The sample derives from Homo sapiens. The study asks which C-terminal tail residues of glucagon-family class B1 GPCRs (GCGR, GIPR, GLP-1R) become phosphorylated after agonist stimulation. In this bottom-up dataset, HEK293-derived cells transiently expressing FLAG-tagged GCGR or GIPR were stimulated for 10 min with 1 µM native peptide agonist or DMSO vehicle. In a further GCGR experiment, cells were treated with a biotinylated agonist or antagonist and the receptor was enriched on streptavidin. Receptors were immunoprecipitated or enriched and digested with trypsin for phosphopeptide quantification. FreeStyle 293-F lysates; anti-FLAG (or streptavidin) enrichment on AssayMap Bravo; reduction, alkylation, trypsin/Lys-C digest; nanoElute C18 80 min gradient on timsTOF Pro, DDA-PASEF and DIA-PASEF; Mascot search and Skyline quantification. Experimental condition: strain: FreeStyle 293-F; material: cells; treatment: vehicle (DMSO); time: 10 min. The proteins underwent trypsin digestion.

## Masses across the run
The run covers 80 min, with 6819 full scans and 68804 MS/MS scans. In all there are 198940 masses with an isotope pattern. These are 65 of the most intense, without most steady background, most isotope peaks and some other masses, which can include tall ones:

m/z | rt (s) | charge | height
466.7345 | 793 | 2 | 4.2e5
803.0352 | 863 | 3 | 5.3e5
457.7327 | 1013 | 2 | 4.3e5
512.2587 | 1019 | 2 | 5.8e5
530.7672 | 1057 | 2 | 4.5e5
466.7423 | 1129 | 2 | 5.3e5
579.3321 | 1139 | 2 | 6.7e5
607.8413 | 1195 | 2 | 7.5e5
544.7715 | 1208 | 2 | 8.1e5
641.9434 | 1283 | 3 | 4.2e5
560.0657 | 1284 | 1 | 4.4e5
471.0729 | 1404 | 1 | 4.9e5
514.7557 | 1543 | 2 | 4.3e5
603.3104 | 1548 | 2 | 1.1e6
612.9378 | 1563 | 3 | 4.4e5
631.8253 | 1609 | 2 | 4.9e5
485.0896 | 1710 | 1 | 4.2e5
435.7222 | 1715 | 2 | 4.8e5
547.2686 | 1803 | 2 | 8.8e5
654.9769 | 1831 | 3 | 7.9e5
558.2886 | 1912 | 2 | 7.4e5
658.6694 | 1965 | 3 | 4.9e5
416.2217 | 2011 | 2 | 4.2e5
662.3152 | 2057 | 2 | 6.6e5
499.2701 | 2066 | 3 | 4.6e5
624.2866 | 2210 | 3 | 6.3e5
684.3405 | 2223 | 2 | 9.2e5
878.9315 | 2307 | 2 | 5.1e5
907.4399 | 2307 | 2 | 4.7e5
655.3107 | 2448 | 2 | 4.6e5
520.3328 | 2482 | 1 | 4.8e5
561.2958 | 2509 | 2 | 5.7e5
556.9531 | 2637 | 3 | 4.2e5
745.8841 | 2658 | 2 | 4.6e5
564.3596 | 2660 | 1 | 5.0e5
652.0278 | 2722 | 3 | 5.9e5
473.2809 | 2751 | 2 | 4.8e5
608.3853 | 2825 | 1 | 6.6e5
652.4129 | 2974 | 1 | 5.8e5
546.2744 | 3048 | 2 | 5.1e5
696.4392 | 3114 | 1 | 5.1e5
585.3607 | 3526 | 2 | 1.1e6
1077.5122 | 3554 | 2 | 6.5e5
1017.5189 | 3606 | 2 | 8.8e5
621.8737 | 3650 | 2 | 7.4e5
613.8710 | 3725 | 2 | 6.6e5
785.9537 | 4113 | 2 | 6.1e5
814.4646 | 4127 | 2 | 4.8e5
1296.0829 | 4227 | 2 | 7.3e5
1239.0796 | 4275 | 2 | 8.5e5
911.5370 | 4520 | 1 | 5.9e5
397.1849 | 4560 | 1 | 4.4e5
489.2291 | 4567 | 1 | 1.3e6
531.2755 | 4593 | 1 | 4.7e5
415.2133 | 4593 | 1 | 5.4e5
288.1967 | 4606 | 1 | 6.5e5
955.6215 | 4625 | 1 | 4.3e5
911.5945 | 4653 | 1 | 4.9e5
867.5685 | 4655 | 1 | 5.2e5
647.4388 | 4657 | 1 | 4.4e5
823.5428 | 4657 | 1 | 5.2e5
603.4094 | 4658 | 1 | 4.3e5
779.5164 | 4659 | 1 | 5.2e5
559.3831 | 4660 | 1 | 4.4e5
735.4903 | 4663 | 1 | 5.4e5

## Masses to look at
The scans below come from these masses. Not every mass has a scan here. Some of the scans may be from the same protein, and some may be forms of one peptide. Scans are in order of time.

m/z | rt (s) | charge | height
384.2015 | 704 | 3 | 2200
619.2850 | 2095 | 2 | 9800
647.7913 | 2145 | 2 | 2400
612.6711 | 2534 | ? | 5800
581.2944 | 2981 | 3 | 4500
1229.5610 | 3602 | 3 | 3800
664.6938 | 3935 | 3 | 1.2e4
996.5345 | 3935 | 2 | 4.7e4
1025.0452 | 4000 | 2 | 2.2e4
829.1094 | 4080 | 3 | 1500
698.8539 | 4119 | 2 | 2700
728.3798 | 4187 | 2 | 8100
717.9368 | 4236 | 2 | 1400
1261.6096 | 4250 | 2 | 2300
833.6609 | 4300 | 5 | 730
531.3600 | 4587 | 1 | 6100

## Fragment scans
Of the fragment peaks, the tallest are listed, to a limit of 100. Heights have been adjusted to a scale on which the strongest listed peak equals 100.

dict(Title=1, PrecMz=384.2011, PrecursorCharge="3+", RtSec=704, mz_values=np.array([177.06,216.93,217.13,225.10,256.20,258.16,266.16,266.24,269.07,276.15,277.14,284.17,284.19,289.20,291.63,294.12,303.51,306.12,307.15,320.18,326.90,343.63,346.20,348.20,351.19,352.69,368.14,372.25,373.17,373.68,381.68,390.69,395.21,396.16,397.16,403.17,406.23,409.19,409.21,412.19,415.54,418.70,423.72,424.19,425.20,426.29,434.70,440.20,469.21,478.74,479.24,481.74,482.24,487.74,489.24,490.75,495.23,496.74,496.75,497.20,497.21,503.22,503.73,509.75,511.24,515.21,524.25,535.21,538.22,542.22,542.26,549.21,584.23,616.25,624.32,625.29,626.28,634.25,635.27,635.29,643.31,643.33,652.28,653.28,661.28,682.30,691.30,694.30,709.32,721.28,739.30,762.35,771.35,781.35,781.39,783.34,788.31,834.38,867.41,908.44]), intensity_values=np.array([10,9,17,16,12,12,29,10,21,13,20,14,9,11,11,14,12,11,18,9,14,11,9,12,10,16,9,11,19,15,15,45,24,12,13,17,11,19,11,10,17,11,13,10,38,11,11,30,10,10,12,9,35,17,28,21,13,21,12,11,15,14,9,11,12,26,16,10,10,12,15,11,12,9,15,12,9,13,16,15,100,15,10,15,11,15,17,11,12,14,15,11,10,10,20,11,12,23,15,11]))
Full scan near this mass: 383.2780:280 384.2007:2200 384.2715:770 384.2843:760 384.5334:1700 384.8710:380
Fragment matches: 256.20 = a2 | 266.16 = y2-H2O | 284.17 = y2 | 284.19 = b2 | 381.68 = y6-H2O++ | 390.69 = y6++ | 395.21 = y3-H2O | 425.20 = y7-H2O++ | 481.74 = y8-H2O++ | 482.24 = y8-NH3++ | 490.75 = y8++ | 497.20 = internal HTEE | 524.25 = y4-H2O | 542.26 = y4 | 625.29 = y5-H2O | 626.28 = y5-NH3 | 643.31 = y5 | 762.35 = y6-H2O | 867.41 = b7
Call: [Carbamidomethyl]-ILSHTEEHK (good, 85%); else another sequence or form (speculative, 15%)

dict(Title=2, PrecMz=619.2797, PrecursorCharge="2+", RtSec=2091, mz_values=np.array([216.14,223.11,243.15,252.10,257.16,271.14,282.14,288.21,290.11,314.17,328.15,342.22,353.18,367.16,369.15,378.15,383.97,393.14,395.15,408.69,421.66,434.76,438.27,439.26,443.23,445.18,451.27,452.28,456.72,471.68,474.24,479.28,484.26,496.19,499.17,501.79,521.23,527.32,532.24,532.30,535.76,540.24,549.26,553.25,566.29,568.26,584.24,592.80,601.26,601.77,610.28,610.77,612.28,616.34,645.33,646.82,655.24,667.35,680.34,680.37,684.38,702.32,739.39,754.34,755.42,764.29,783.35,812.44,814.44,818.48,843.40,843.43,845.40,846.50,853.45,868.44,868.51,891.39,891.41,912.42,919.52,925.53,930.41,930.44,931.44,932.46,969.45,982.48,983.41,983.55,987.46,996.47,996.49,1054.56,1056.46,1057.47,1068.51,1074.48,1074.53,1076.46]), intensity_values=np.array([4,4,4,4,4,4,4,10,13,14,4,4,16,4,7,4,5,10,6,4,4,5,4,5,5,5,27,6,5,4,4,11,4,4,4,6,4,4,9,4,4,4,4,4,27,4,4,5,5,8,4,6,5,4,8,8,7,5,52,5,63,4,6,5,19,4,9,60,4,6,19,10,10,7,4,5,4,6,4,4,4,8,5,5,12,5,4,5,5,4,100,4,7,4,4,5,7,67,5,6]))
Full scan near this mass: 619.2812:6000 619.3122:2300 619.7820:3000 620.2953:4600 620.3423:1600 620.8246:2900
Fragment matches: 223.11 = a2 | 290.11 = b3-H2O | 367.16 = a4 | 393.14 = internal YND | 395.15 = b4 | 451.27 = y3 | 549.26 = y4-NH3 | 566.29 = y4 | 655.24 = b6-NH3 | 680.34 = y5 | 843.40 = y6 | 912.42 = y7-H2O | 969.45 = y8-H2O | 987.46 = y8 | 1074.48 = y9
Call: YSGSYNDYLR (firm, 99%)

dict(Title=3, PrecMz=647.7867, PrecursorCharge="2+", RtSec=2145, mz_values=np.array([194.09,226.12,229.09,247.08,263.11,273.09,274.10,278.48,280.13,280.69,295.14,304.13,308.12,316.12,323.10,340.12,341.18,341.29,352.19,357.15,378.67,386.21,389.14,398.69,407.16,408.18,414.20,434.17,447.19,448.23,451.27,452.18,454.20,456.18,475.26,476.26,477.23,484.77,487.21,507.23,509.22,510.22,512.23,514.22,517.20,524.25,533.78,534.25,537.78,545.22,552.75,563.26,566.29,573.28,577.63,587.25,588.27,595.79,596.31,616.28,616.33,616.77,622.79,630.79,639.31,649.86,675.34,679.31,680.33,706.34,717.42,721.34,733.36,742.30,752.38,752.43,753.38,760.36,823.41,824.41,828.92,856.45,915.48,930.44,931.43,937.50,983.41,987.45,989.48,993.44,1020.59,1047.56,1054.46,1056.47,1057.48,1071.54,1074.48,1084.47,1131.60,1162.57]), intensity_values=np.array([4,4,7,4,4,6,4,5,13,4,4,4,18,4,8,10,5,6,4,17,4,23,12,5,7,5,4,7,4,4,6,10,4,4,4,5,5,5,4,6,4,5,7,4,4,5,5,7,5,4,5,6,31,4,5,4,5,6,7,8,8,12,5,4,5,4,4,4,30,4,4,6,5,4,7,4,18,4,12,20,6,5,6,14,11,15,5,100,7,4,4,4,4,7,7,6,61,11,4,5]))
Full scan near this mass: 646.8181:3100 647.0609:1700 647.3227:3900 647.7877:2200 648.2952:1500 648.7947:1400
Against scan 2, this peptide measures about 57.01 Da heavier. The peaks in common include that scan's y3, y4, y5, y8 and y9.
Fragment matches: 280.13 = a2 | 308.12 = b2 | 434.17 = b4-H2O | 451.27 = y3 | 452.18 = b4 | 566.29 = y4 | 680.33 = y5 | 930.44 = y7 | 987.45 = y8 | 1056.47 = y9-H2O | 1057.48 = y9-NH3 | 1074.48 = y9
Call: [Carbamidomethyl]-YSGSYNDYLR (good, 85%); else another sequence or form (speculative, 15%)

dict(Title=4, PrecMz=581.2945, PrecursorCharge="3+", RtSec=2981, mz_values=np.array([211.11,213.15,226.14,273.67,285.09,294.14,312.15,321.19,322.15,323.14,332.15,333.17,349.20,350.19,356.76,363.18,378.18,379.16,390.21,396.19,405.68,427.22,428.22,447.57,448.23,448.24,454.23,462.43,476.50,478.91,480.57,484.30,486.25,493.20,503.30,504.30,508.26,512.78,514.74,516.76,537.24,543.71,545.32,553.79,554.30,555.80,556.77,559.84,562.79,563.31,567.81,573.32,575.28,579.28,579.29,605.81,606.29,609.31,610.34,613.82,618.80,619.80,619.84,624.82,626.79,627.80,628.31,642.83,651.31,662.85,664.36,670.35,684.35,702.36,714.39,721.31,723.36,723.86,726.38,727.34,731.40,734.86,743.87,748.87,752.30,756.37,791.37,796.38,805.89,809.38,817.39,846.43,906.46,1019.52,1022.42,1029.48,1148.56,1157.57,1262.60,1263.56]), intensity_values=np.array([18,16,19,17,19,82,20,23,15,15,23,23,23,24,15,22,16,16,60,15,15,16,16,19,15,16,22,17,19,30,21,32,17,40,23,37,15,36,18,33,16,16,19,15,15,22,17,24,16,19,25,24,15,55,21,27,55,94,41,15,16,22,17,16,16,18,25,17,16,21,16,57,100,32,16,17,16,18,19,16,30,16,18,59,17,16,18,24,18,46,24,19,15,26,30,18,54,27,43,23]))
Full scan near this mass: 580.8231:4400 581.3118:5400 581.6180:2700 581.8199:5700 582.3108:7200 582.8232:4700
Fragment matches: 321.19 = a2 | 579.28 = b8++ | 609.31 = b4 | 618.80 = b9-H2O++ | 627.80 = b9++ | 684.35 = b10++ | 748.87 = b11++ | 805.89 = b12++ | 1029.48 = b7 | 1157.57 = b8
Call: [Carbamidomethyl]-KYPYWPHQPIENL (speculative, 35%); else another sequence or form (fair, 65%)

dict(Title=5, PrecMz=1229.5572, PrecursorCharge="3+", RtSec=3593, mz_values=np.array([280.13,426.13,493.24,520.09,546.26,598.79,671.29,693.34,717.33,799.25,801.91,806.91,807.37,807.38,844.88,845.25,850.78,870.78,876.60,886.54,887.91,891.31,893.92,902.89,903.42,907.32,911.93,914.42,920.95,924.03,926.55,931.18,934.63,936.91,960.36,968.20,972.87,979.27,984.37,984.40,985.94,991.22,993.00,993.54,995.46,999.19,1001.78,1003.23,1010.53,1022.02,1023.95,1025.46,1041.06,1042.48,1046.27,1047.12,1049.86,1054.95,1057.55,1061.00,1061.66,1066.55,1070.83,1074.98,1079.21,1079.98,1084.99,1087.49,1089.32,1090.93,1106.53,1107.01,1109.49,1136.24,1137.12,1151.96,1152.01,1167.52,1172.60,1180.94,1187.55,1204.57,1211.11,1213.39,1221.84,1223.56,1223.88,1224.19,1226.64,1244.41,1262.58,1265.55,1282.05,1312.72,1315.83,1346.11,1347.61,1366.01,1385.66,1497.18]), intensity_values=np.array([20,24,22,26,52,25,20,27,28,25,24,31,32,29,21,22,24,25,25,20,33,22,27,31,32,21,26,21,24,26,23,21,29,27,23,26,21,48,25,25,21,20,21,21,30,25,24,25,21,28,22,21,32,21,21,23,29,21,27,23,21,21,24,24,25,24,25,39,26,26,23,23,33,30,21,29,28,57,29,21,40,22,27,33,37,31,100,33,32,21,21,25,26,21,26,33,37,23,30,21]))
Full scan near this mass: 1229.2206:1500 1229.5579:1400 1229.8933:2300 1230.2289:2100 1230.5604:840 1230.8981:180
Fragment matches: 546.26 = y5 | 598.79 = b14-H2O++ | 693.34 = y6 | 807.37 = y8 | 902.89 = y17++ | 995.46 = y10 | 1087.49 = b22++ | 1167.52 = y12 | 1223.56 = p-H2O+++ | 1223.88 = p-NH3+++ | 1265.55 = y24++
Call: KPGAGDTAFPGTGGFSATFDYQQAFGN[Deamidated]STGGFDGQAR (speculative, 30%); else another sequence or form (fair, 70%)

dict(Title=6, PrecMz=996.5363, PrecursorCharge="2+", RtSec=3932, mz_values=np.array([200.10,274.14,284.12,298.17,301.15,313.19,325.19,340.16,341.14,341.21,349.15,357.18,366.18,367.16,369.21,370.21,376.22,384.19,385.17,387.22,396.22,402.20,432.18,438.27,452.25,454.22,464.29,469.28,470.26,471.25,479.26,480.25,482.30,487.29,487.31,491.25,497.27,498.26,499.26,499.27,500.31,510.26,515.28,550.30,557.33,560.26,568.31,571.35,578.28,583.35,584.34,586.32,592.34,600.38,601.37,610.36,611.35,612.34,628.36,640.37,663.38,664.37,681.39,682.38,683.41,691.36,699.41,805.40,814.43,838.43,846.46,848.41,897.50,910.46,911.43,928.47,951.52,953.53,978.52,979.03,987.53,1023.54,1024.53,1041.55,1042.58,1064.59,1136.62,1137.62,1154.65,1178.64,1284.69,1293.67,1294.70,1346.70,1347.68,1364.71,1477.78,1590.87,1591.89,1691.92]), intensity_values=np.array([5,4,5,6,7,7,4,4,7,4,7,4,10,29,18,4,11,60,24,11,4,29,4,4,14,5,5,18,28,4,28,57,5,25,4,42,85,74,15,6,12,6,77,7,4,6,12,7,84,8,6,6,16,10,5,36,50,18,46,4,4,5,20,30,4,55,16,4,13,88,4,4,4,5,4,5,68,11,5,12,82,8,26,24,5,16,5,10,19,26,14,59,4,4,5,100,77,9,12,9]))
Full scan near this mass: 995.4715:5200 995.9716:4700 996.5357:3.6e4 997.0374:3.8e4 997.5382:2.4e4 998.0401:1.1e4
Fragment matches: 200.10 = b2 | 284.12 = b3-NH3 | 301.15 = b3 | 376.22 = y3 | 384.19 = b4-H2O | 385.17 = b4-NH3 | 387.22 = internal ATTI | 402.20 = b4 | 487.29 = a5 | 491.25 = y4 | 497.27 = b5-H2O | 498.26 = b5-NH3 | 515.28 = b5 | 560.26 = y5-H2O | 578.28 = y5 | 600.38 = a6 | 610.36 = b6-H2O | 611.35 = b6-NH3 | 628.36 = b6 | 681.39 = b7-H2O | 682.38 = b7-NH3 | 691.36 = y6 | 699.41 = b7 | 814.43 = b8 | 838.43 = y7 | 846.46 = y15++ | 910.46 = b9-H2O | 911.43 = b9-NH3 | 928.47 = b9 | 951.52 = y8 | 987.53 = p-H2O++ | 1023.54 = b10-H2O | 1024.53 = b10-NH3 | 1041.55 = b10 | 1064.59 = y9 | 1136.62 = b11-H2O | 1137.62 = b11-NH3 | 1154.65 = b11 | 1178.64 = y10 | 1284.69 = b12-NH3 | 1293.67 = y11 | 1346.70 = y12-H2O | 1347.68 = y12-NH3 | 1364.71 = y12 | 1477.78 = y13 | 1590.87 = y14 | 1691.92 = y15
Call: QATTIIADNIIFLSDQTK (firm, 99%)

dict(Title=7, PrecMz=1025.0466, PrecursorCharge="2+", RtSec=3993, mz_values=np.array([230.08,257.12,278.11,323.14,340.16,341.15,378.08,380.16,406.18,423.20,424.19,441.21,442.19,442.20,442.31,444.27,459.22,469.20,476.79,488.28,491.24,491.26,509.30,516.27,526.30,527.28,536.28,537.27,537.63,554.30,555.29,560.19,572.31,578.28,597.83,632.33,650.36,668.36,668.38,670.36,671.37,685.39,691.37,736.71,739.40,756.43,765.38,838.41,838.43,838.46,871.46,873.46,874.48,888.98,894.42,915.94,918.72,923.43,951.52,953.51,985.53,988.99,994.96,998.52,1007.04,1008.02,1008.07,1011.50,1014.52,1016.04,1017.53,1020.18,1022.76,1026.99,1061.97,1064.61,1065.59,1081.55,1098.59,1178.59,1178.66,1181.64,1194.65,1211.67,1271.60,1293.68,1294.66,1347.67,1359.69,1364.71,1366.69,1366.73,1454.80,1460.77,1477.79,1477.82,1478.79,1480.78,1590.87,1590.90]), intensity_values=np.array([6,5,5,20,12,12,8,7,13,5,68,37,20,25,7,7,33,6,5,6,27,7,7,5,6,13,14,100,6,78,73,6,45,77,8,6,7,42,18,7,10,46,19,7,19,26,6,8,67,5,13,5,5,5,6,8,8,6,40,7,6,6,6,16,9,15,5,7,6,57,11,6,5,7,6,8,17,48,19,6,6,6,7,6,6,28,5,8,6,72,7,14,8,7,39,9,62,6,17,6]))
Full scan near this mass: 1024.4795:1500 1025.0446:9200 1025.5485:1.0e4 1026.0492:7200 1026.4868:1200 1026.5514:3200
Against scan 6, this peptide measures about 57.02 Da heavier. Shared peaks include that scan's y7, y8, y9, y10, y11, y12, y13 and y14. Shifted by that mass: that scan's b2 to 257.12, b4 to 459.22, b5 to 572.31, b6 to 685.39, b7 to 756.43.
Fragment matches: 230.08 = internal DN | 257.12 = b2 | 340.16 = b3-H2O | 341.15 = b3-NH3 | 441.21 = b4-H2O | 442.19 = b4-NH3 | 459.22 = b4 | 491.24 = y4 | 554.30 = b5-H2O | 555.29 = b5-NH3 | 572.31 = b5 | 578.28 = y5 | 668.36 = b6-NH3 | 685.39 = b6 | 691.37 = y6 | 739.40 = y13++ | 756.43 = b7 | 838.43 = y7 | 871.46 = b8 | 951.52 = y8 | 1016.04 = p-H2O++ | 1064.61 = y9 | 1081.55 = b10-NH3 | 1098.59 = b10 | 1178.66 = y10 | 1194.65 = b11-NH3 | 1211.67 = b11 | 1293.68 = y11 | 1347.67 = y12-NH3 | 1364.71 = y12 | 1454.80 = b13-NH3 | 1460.77 = y13-NH3 | 1477.79 = y13 | 1478.79 = y13 13C | 1590.87 = y14
Call: [Carbamidomethyl]-QATTIIADNIIFLSDQTK (tentative, 50%); else another sequence or form (tentative, 50%)

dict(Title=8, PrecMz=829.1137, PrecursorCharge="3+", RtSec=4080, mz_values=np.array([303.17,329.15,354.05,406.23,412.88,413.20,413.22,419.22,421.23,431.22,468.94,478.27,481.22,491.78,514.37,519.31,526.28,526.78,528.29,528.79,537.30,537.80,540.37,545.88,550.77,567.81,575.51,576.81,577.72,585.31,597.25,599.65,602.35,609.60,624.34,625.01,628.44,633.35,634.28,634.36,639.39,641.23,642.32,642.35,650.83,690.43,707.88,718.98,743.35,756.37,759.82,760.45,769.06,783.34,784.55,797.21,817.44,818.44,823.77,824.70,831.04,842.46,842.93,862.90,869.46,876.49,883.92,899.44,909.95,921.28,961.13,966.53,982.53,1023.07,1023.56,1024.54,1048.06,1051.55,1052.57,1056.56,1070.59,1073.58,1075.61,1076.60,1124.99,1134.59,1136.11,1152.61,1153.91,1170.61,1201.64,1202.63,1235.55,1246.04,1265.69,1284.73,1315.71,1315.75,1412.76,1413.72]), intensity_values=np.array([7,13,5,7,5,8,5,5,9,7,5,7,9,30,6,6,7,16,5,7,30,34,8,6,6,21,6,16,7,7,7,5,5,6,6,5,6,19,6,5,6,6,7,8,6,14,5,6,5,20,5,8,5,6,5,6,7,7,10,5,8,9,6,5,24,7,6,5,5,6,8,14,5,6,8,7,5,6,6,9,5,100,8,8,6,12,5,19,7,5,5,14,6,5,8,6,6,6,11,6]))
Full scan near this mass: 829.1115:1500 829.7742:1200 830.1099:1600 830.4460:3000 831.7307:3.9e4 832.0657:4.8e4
Fragment matches: 406.23 = y4 | 431.22 = internal STLE | 491.78 = b8++ | 519.31 = y5 | 526.28 = b9-H2O++ | 526.78 = b9-NH3++ | 528.29 = y11-H2O++ | 528.79 = y11-NH3++ | 537.30 = y11++ | 537.80 = y11++ 13C | 576.81 = b10-H2O++ | 633.35 = b11-H2O++ | 642.35 = b11++ | 756.37 = b6 | 760.45 = y8 | 869.46 = b7 | 982.53 = b8 | 1051.55 = b9-H2O | 1056.56 = y11-NH3 | 1073.58 = y11 | 1152.61 = b10-H2O | 1170.61 = b10 | 1202.63 = y12 | 1265.69 = b11-H2O | 1315.71 = y13 | 1412.76 = b12
Call: NDHLYILLSTLEPTDAGILGTTK (good, 90%)

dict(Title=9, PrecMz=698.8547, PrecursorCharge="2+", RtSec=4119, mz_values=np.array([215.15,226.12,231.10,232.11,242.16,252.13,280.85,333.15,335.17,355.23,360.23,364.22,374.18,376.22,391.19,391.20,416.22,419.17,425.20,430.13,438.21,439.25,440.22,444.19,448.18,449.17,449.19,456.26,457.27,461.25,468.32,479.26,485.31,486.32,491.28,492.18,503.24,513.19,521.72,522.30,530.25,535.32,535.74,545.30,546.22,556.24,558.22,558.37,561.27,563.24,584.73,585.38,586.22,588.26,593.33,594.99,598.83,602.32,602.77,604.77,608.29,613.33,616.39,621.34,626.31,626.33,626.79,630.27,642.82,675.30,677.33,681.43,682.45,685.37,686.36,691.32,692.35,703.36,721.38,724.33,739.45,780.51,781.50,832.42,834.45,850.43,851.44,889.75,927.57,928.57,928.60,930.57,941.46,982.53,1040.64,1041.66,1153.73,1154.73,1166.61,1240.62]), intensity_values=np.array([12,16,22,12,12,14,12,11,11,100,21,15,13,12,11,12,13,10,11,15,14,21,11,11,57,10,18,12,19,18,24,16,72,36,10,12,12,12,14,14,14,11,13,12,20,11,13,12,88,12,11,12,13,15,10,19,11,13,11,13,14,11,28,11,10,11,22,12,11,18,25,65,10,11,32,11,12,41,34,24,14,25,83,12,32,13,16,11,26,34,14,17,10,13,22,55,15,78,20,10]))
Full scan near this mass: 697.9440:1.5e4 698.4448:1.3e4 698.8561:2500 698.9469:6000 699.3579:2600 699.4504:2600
Fragment matches: 231.10 = y2 | 439.25 = b4-H2O | 457.27 = b4 | 546.22 = y5-NH3 | 563.24 = y5 | 703.36 = b6-H2O | 721.38 = b6 | 834.45 = b7 | 1166.61 = b10
Call: LELTTYLFGQDP (good, 90%)

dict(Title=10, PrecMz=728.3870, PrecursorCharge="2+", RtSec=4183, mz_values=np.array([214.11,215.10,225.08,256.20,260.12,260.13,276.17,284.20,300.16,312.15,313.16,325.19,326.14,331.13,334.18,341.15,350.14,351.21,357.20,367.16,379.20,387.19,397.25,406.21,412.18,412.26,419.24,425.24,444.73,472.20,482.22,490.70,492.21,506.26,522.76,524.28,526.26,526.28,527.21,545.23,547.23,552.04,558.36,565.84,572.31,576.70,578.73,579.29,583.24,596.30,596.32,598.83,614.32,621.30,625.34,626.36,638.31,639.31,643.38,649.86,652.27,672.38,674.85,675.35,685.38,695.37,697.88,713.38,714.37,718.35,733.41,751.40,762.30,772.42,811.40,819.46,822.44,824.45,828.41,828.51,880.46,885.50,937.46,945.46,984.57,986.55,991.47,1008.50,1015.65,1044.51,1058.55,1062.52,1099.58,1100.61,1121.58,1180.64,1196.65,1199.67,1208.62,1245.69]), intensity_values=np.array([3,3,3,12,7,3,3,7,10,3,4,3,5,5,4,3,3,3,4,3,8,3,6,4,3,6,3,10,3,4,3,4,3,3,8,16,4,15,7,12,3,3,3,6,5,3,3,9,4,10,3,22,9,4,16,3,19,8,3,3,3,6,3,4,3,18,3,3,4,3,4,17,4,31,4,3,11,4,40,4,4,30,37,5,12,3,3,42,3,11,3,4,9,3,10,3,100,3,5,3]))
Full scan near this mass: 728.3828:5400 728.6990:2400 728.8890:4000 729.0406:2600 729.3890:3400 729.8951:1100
Fragment matches: 260.12 = b2 | 312.15 = internal PDV | 379.20 = y3 | 425.24 = internal PDVI | 472.20 = b4 | 526.28 = y4 | 572.31 = internal PDVIF | 598.83 = y10++ | 625.34 = y5 | 772.42 = y6 | 885.50 = y7 | 984.57 = y8 | 1099.58 = y9 | 1196.65 = y10
Call: [Carbamidomethyl]-TTPDVIFVFGFR (fair, 70%); else another sequence or form (speculative, 30%)

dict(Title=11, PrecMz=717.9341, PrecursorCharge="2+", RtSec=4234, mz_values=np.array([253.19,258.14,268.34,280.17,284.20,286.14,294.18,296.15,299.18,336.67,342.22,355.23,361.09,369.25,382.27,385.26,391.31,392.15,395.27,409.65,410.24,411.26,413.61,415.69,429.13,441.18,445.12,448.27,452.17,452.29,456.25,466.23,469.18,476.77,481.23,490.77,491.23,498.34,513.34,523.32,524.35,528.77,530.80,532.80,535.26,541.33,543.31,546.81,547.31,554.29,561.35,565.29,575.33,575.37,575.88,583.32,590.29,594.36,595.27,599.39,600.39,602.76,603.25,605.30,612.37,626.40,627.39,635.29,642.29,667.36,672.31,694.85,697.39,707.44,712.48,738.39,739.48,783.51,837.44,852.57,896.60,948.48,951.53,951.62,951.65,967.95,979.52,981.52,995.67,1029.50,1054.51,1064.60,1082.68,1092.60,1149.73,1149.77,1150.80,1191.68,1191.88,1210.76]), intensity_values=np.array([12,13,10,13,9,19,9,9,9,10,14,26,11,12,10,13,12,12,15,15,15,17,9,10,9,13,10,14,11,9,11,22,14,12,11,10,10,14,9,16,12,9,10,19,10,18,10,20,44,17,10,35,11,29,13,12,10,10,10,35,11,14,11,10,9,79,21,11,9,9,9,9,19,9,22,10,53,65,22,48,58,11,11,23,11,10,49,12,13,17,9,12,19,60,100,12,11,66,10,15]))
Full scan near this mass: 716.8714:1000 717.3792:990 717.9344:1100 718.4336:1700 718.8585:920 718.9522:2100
Fragment matches: 258.14 = a2 | 284.20 = internal LLG | 286.14 = b2 | 355.23 = internal LLGA | 385.26 = y3 | 395.27 = internal ALPL | 411.26 = internal PTVL | 466.23 = b4-H2O | 498.34 = y4 | 565.29 = b5-H2O | 575.37 = y11++ | 583.32 = b5 | 626.40 = y6 | 739.48 = y7 | 852.57 = y8 | 951.62 = y9 | 1149.73 = y11
Call: [Carbamidomethyl]-IDPTVLLGALPLR (fair, 70%); else another sequence or form (speculative, 30%)

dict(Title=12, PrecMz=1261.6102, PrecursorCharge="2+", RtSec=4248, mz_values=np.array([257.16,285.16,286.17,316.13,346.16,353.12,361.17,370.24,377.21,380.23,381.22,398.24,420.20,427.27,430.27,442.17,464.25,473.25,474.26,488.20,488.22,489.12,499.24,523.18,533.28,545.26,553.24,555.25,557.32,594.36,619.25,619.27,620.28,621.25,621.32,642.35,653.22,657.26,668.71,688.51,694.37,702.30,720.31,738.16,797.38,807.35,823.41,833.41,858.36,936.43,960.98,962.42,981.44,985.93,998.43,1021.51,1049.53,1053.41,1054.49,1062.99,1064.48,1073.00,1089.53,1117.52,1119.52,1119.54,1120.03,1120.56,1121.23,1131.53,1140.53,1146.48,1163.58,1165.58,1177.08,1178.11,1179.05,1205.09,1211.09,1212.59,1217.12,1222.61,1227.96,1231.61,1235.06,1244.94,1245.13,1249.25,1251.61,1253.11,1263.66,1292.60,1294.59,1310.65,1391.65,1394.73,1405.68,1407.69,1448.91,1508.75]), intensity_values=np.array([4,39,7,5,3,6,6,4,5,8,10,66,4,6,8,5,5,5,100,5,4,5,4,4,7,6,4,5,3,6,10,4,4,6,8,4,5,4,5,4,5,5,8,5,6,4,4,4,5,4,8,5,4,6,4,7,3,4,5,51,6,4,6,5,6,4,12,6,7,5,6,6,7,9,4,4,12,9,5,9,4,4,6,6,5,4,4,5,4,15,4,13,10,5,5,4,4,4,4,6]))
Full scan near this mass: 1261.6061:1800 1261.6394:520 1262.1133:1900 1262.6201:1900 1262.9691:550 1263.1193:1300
Fragment matches: 257.16 = a2 | 285.16 = b2 | 370.24 = a3 | 377.21 = y3 | 380.23 = b3-H2O | 381.22 = b3-NH3 | 398.24 = b3 | 474.26 = y4 | 488.22 = internal PFDQ | 619.25 = internal PFDQM | 621.32 = y5 | 642.35 = b5 | 720.31 = internal PFDQMT | 1054.49 = y18-NH3++ | 1062.99 = y18++ | 1089.53 = a9 | 1117.52 = b9 | 1119.54 = y19++ | 1163.58 = y10 | 1212.59 = b10-H2O | 1253.11 = p-NH3++ | 1292.60 = y11 | 1405.68 = y12
Call: [Carbamidomethyl]-NLIPFDQMTIEDLNEAFPETK (speculative, 35%); else another sequence or form (fair, 65%)

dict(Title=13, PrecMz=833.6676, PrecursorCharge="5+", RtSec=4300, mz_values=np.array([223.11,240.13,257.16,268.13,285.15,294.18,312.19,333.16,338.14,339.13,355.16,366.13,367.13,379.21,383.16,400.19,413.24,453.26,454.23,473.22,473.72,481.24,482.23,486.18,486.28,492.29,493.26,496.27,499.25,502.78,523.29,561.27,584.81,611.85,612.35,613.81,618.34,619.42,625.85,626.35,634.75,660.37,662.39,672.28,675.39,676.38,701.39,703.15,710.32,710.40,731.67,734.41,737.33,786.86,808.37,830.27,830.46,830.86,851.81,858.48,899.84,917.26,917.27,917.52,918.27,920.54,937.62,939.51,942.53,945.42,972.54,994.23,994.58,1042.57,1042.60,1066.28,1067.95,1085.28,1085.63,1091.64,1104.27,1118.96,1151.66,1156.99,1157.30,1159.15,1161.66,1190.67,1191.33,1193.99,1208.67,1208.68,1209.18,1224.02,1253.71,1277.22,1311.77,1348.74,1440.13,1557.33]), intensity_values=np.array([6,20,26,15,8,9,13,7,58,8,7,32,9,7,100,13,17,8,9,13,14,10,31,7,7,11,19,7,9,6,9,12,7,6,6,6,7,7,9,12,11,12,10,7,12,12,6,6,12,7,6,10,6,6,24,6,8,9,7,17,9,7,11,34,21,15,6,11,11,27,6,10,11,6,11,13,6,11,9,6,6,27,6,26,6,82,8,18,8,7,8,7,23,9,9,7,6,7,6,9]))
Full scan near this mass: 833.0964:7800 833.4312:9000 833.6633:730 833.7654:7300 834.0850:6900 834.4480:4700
Fragment matches: no ion series assigned
Call: unassigned

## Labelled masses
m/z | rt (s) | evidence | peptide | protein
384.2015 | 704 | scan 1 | [Carbamidomethyl]-ILSHTEEHK | HACD2
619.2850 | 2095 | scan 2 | YSGSYNDYLR | RBM14
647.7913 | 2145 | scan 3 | [Carbamidomethyl]-YSGSYNDYLR | RBM14
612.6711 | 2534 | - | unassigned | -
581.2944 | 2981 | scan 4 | [Carbamidomethyl]-KYPYWPHQPIENL (only a guess) | ATP5PD, if the peptide is right
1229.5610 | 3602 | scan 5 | KPGAGDTAFPGTGGFSATFDYQQAFGN[Deamidated]STGGFDGQAR (only a guess) | RBM14, if the peptide is right
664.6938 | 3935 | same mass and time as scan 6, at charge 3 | QATTIIADNIIFLSDQTK | SSBP1
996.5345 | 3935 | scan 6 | QATTIIADNIIFLSDQTK | SSBP1
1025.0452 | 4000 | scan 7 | [Carbamidomethyl]-QATTIIADNIIFLSDQTK (uncertain) | SSBP1, if the peptide is right
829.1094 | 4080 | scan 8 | NDHLYILLSTLEPTDAGILGTTK | MAGED2
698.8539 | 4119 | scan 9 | LELTTYLFGQDP | SIGMAR1
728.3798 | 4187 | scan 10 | [Carbamidomethyl]-TTPDVIFVFGFR (uncertain) | RPS24, if the peptide is right
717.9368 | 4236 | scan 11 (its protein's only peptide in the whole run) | [Carbamidomethyl]-IDPTVLLGALPLR (uncertain) | PTPMT1, if the peptide is right (rests on one peptide)
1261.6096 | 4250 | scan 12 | [Carbamidomethyl]-NLIPFDQMTIEDLNEAFPETK (only a guess) | ATP5PD, if the peptide is right
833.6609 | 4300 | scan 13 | unassigned | -
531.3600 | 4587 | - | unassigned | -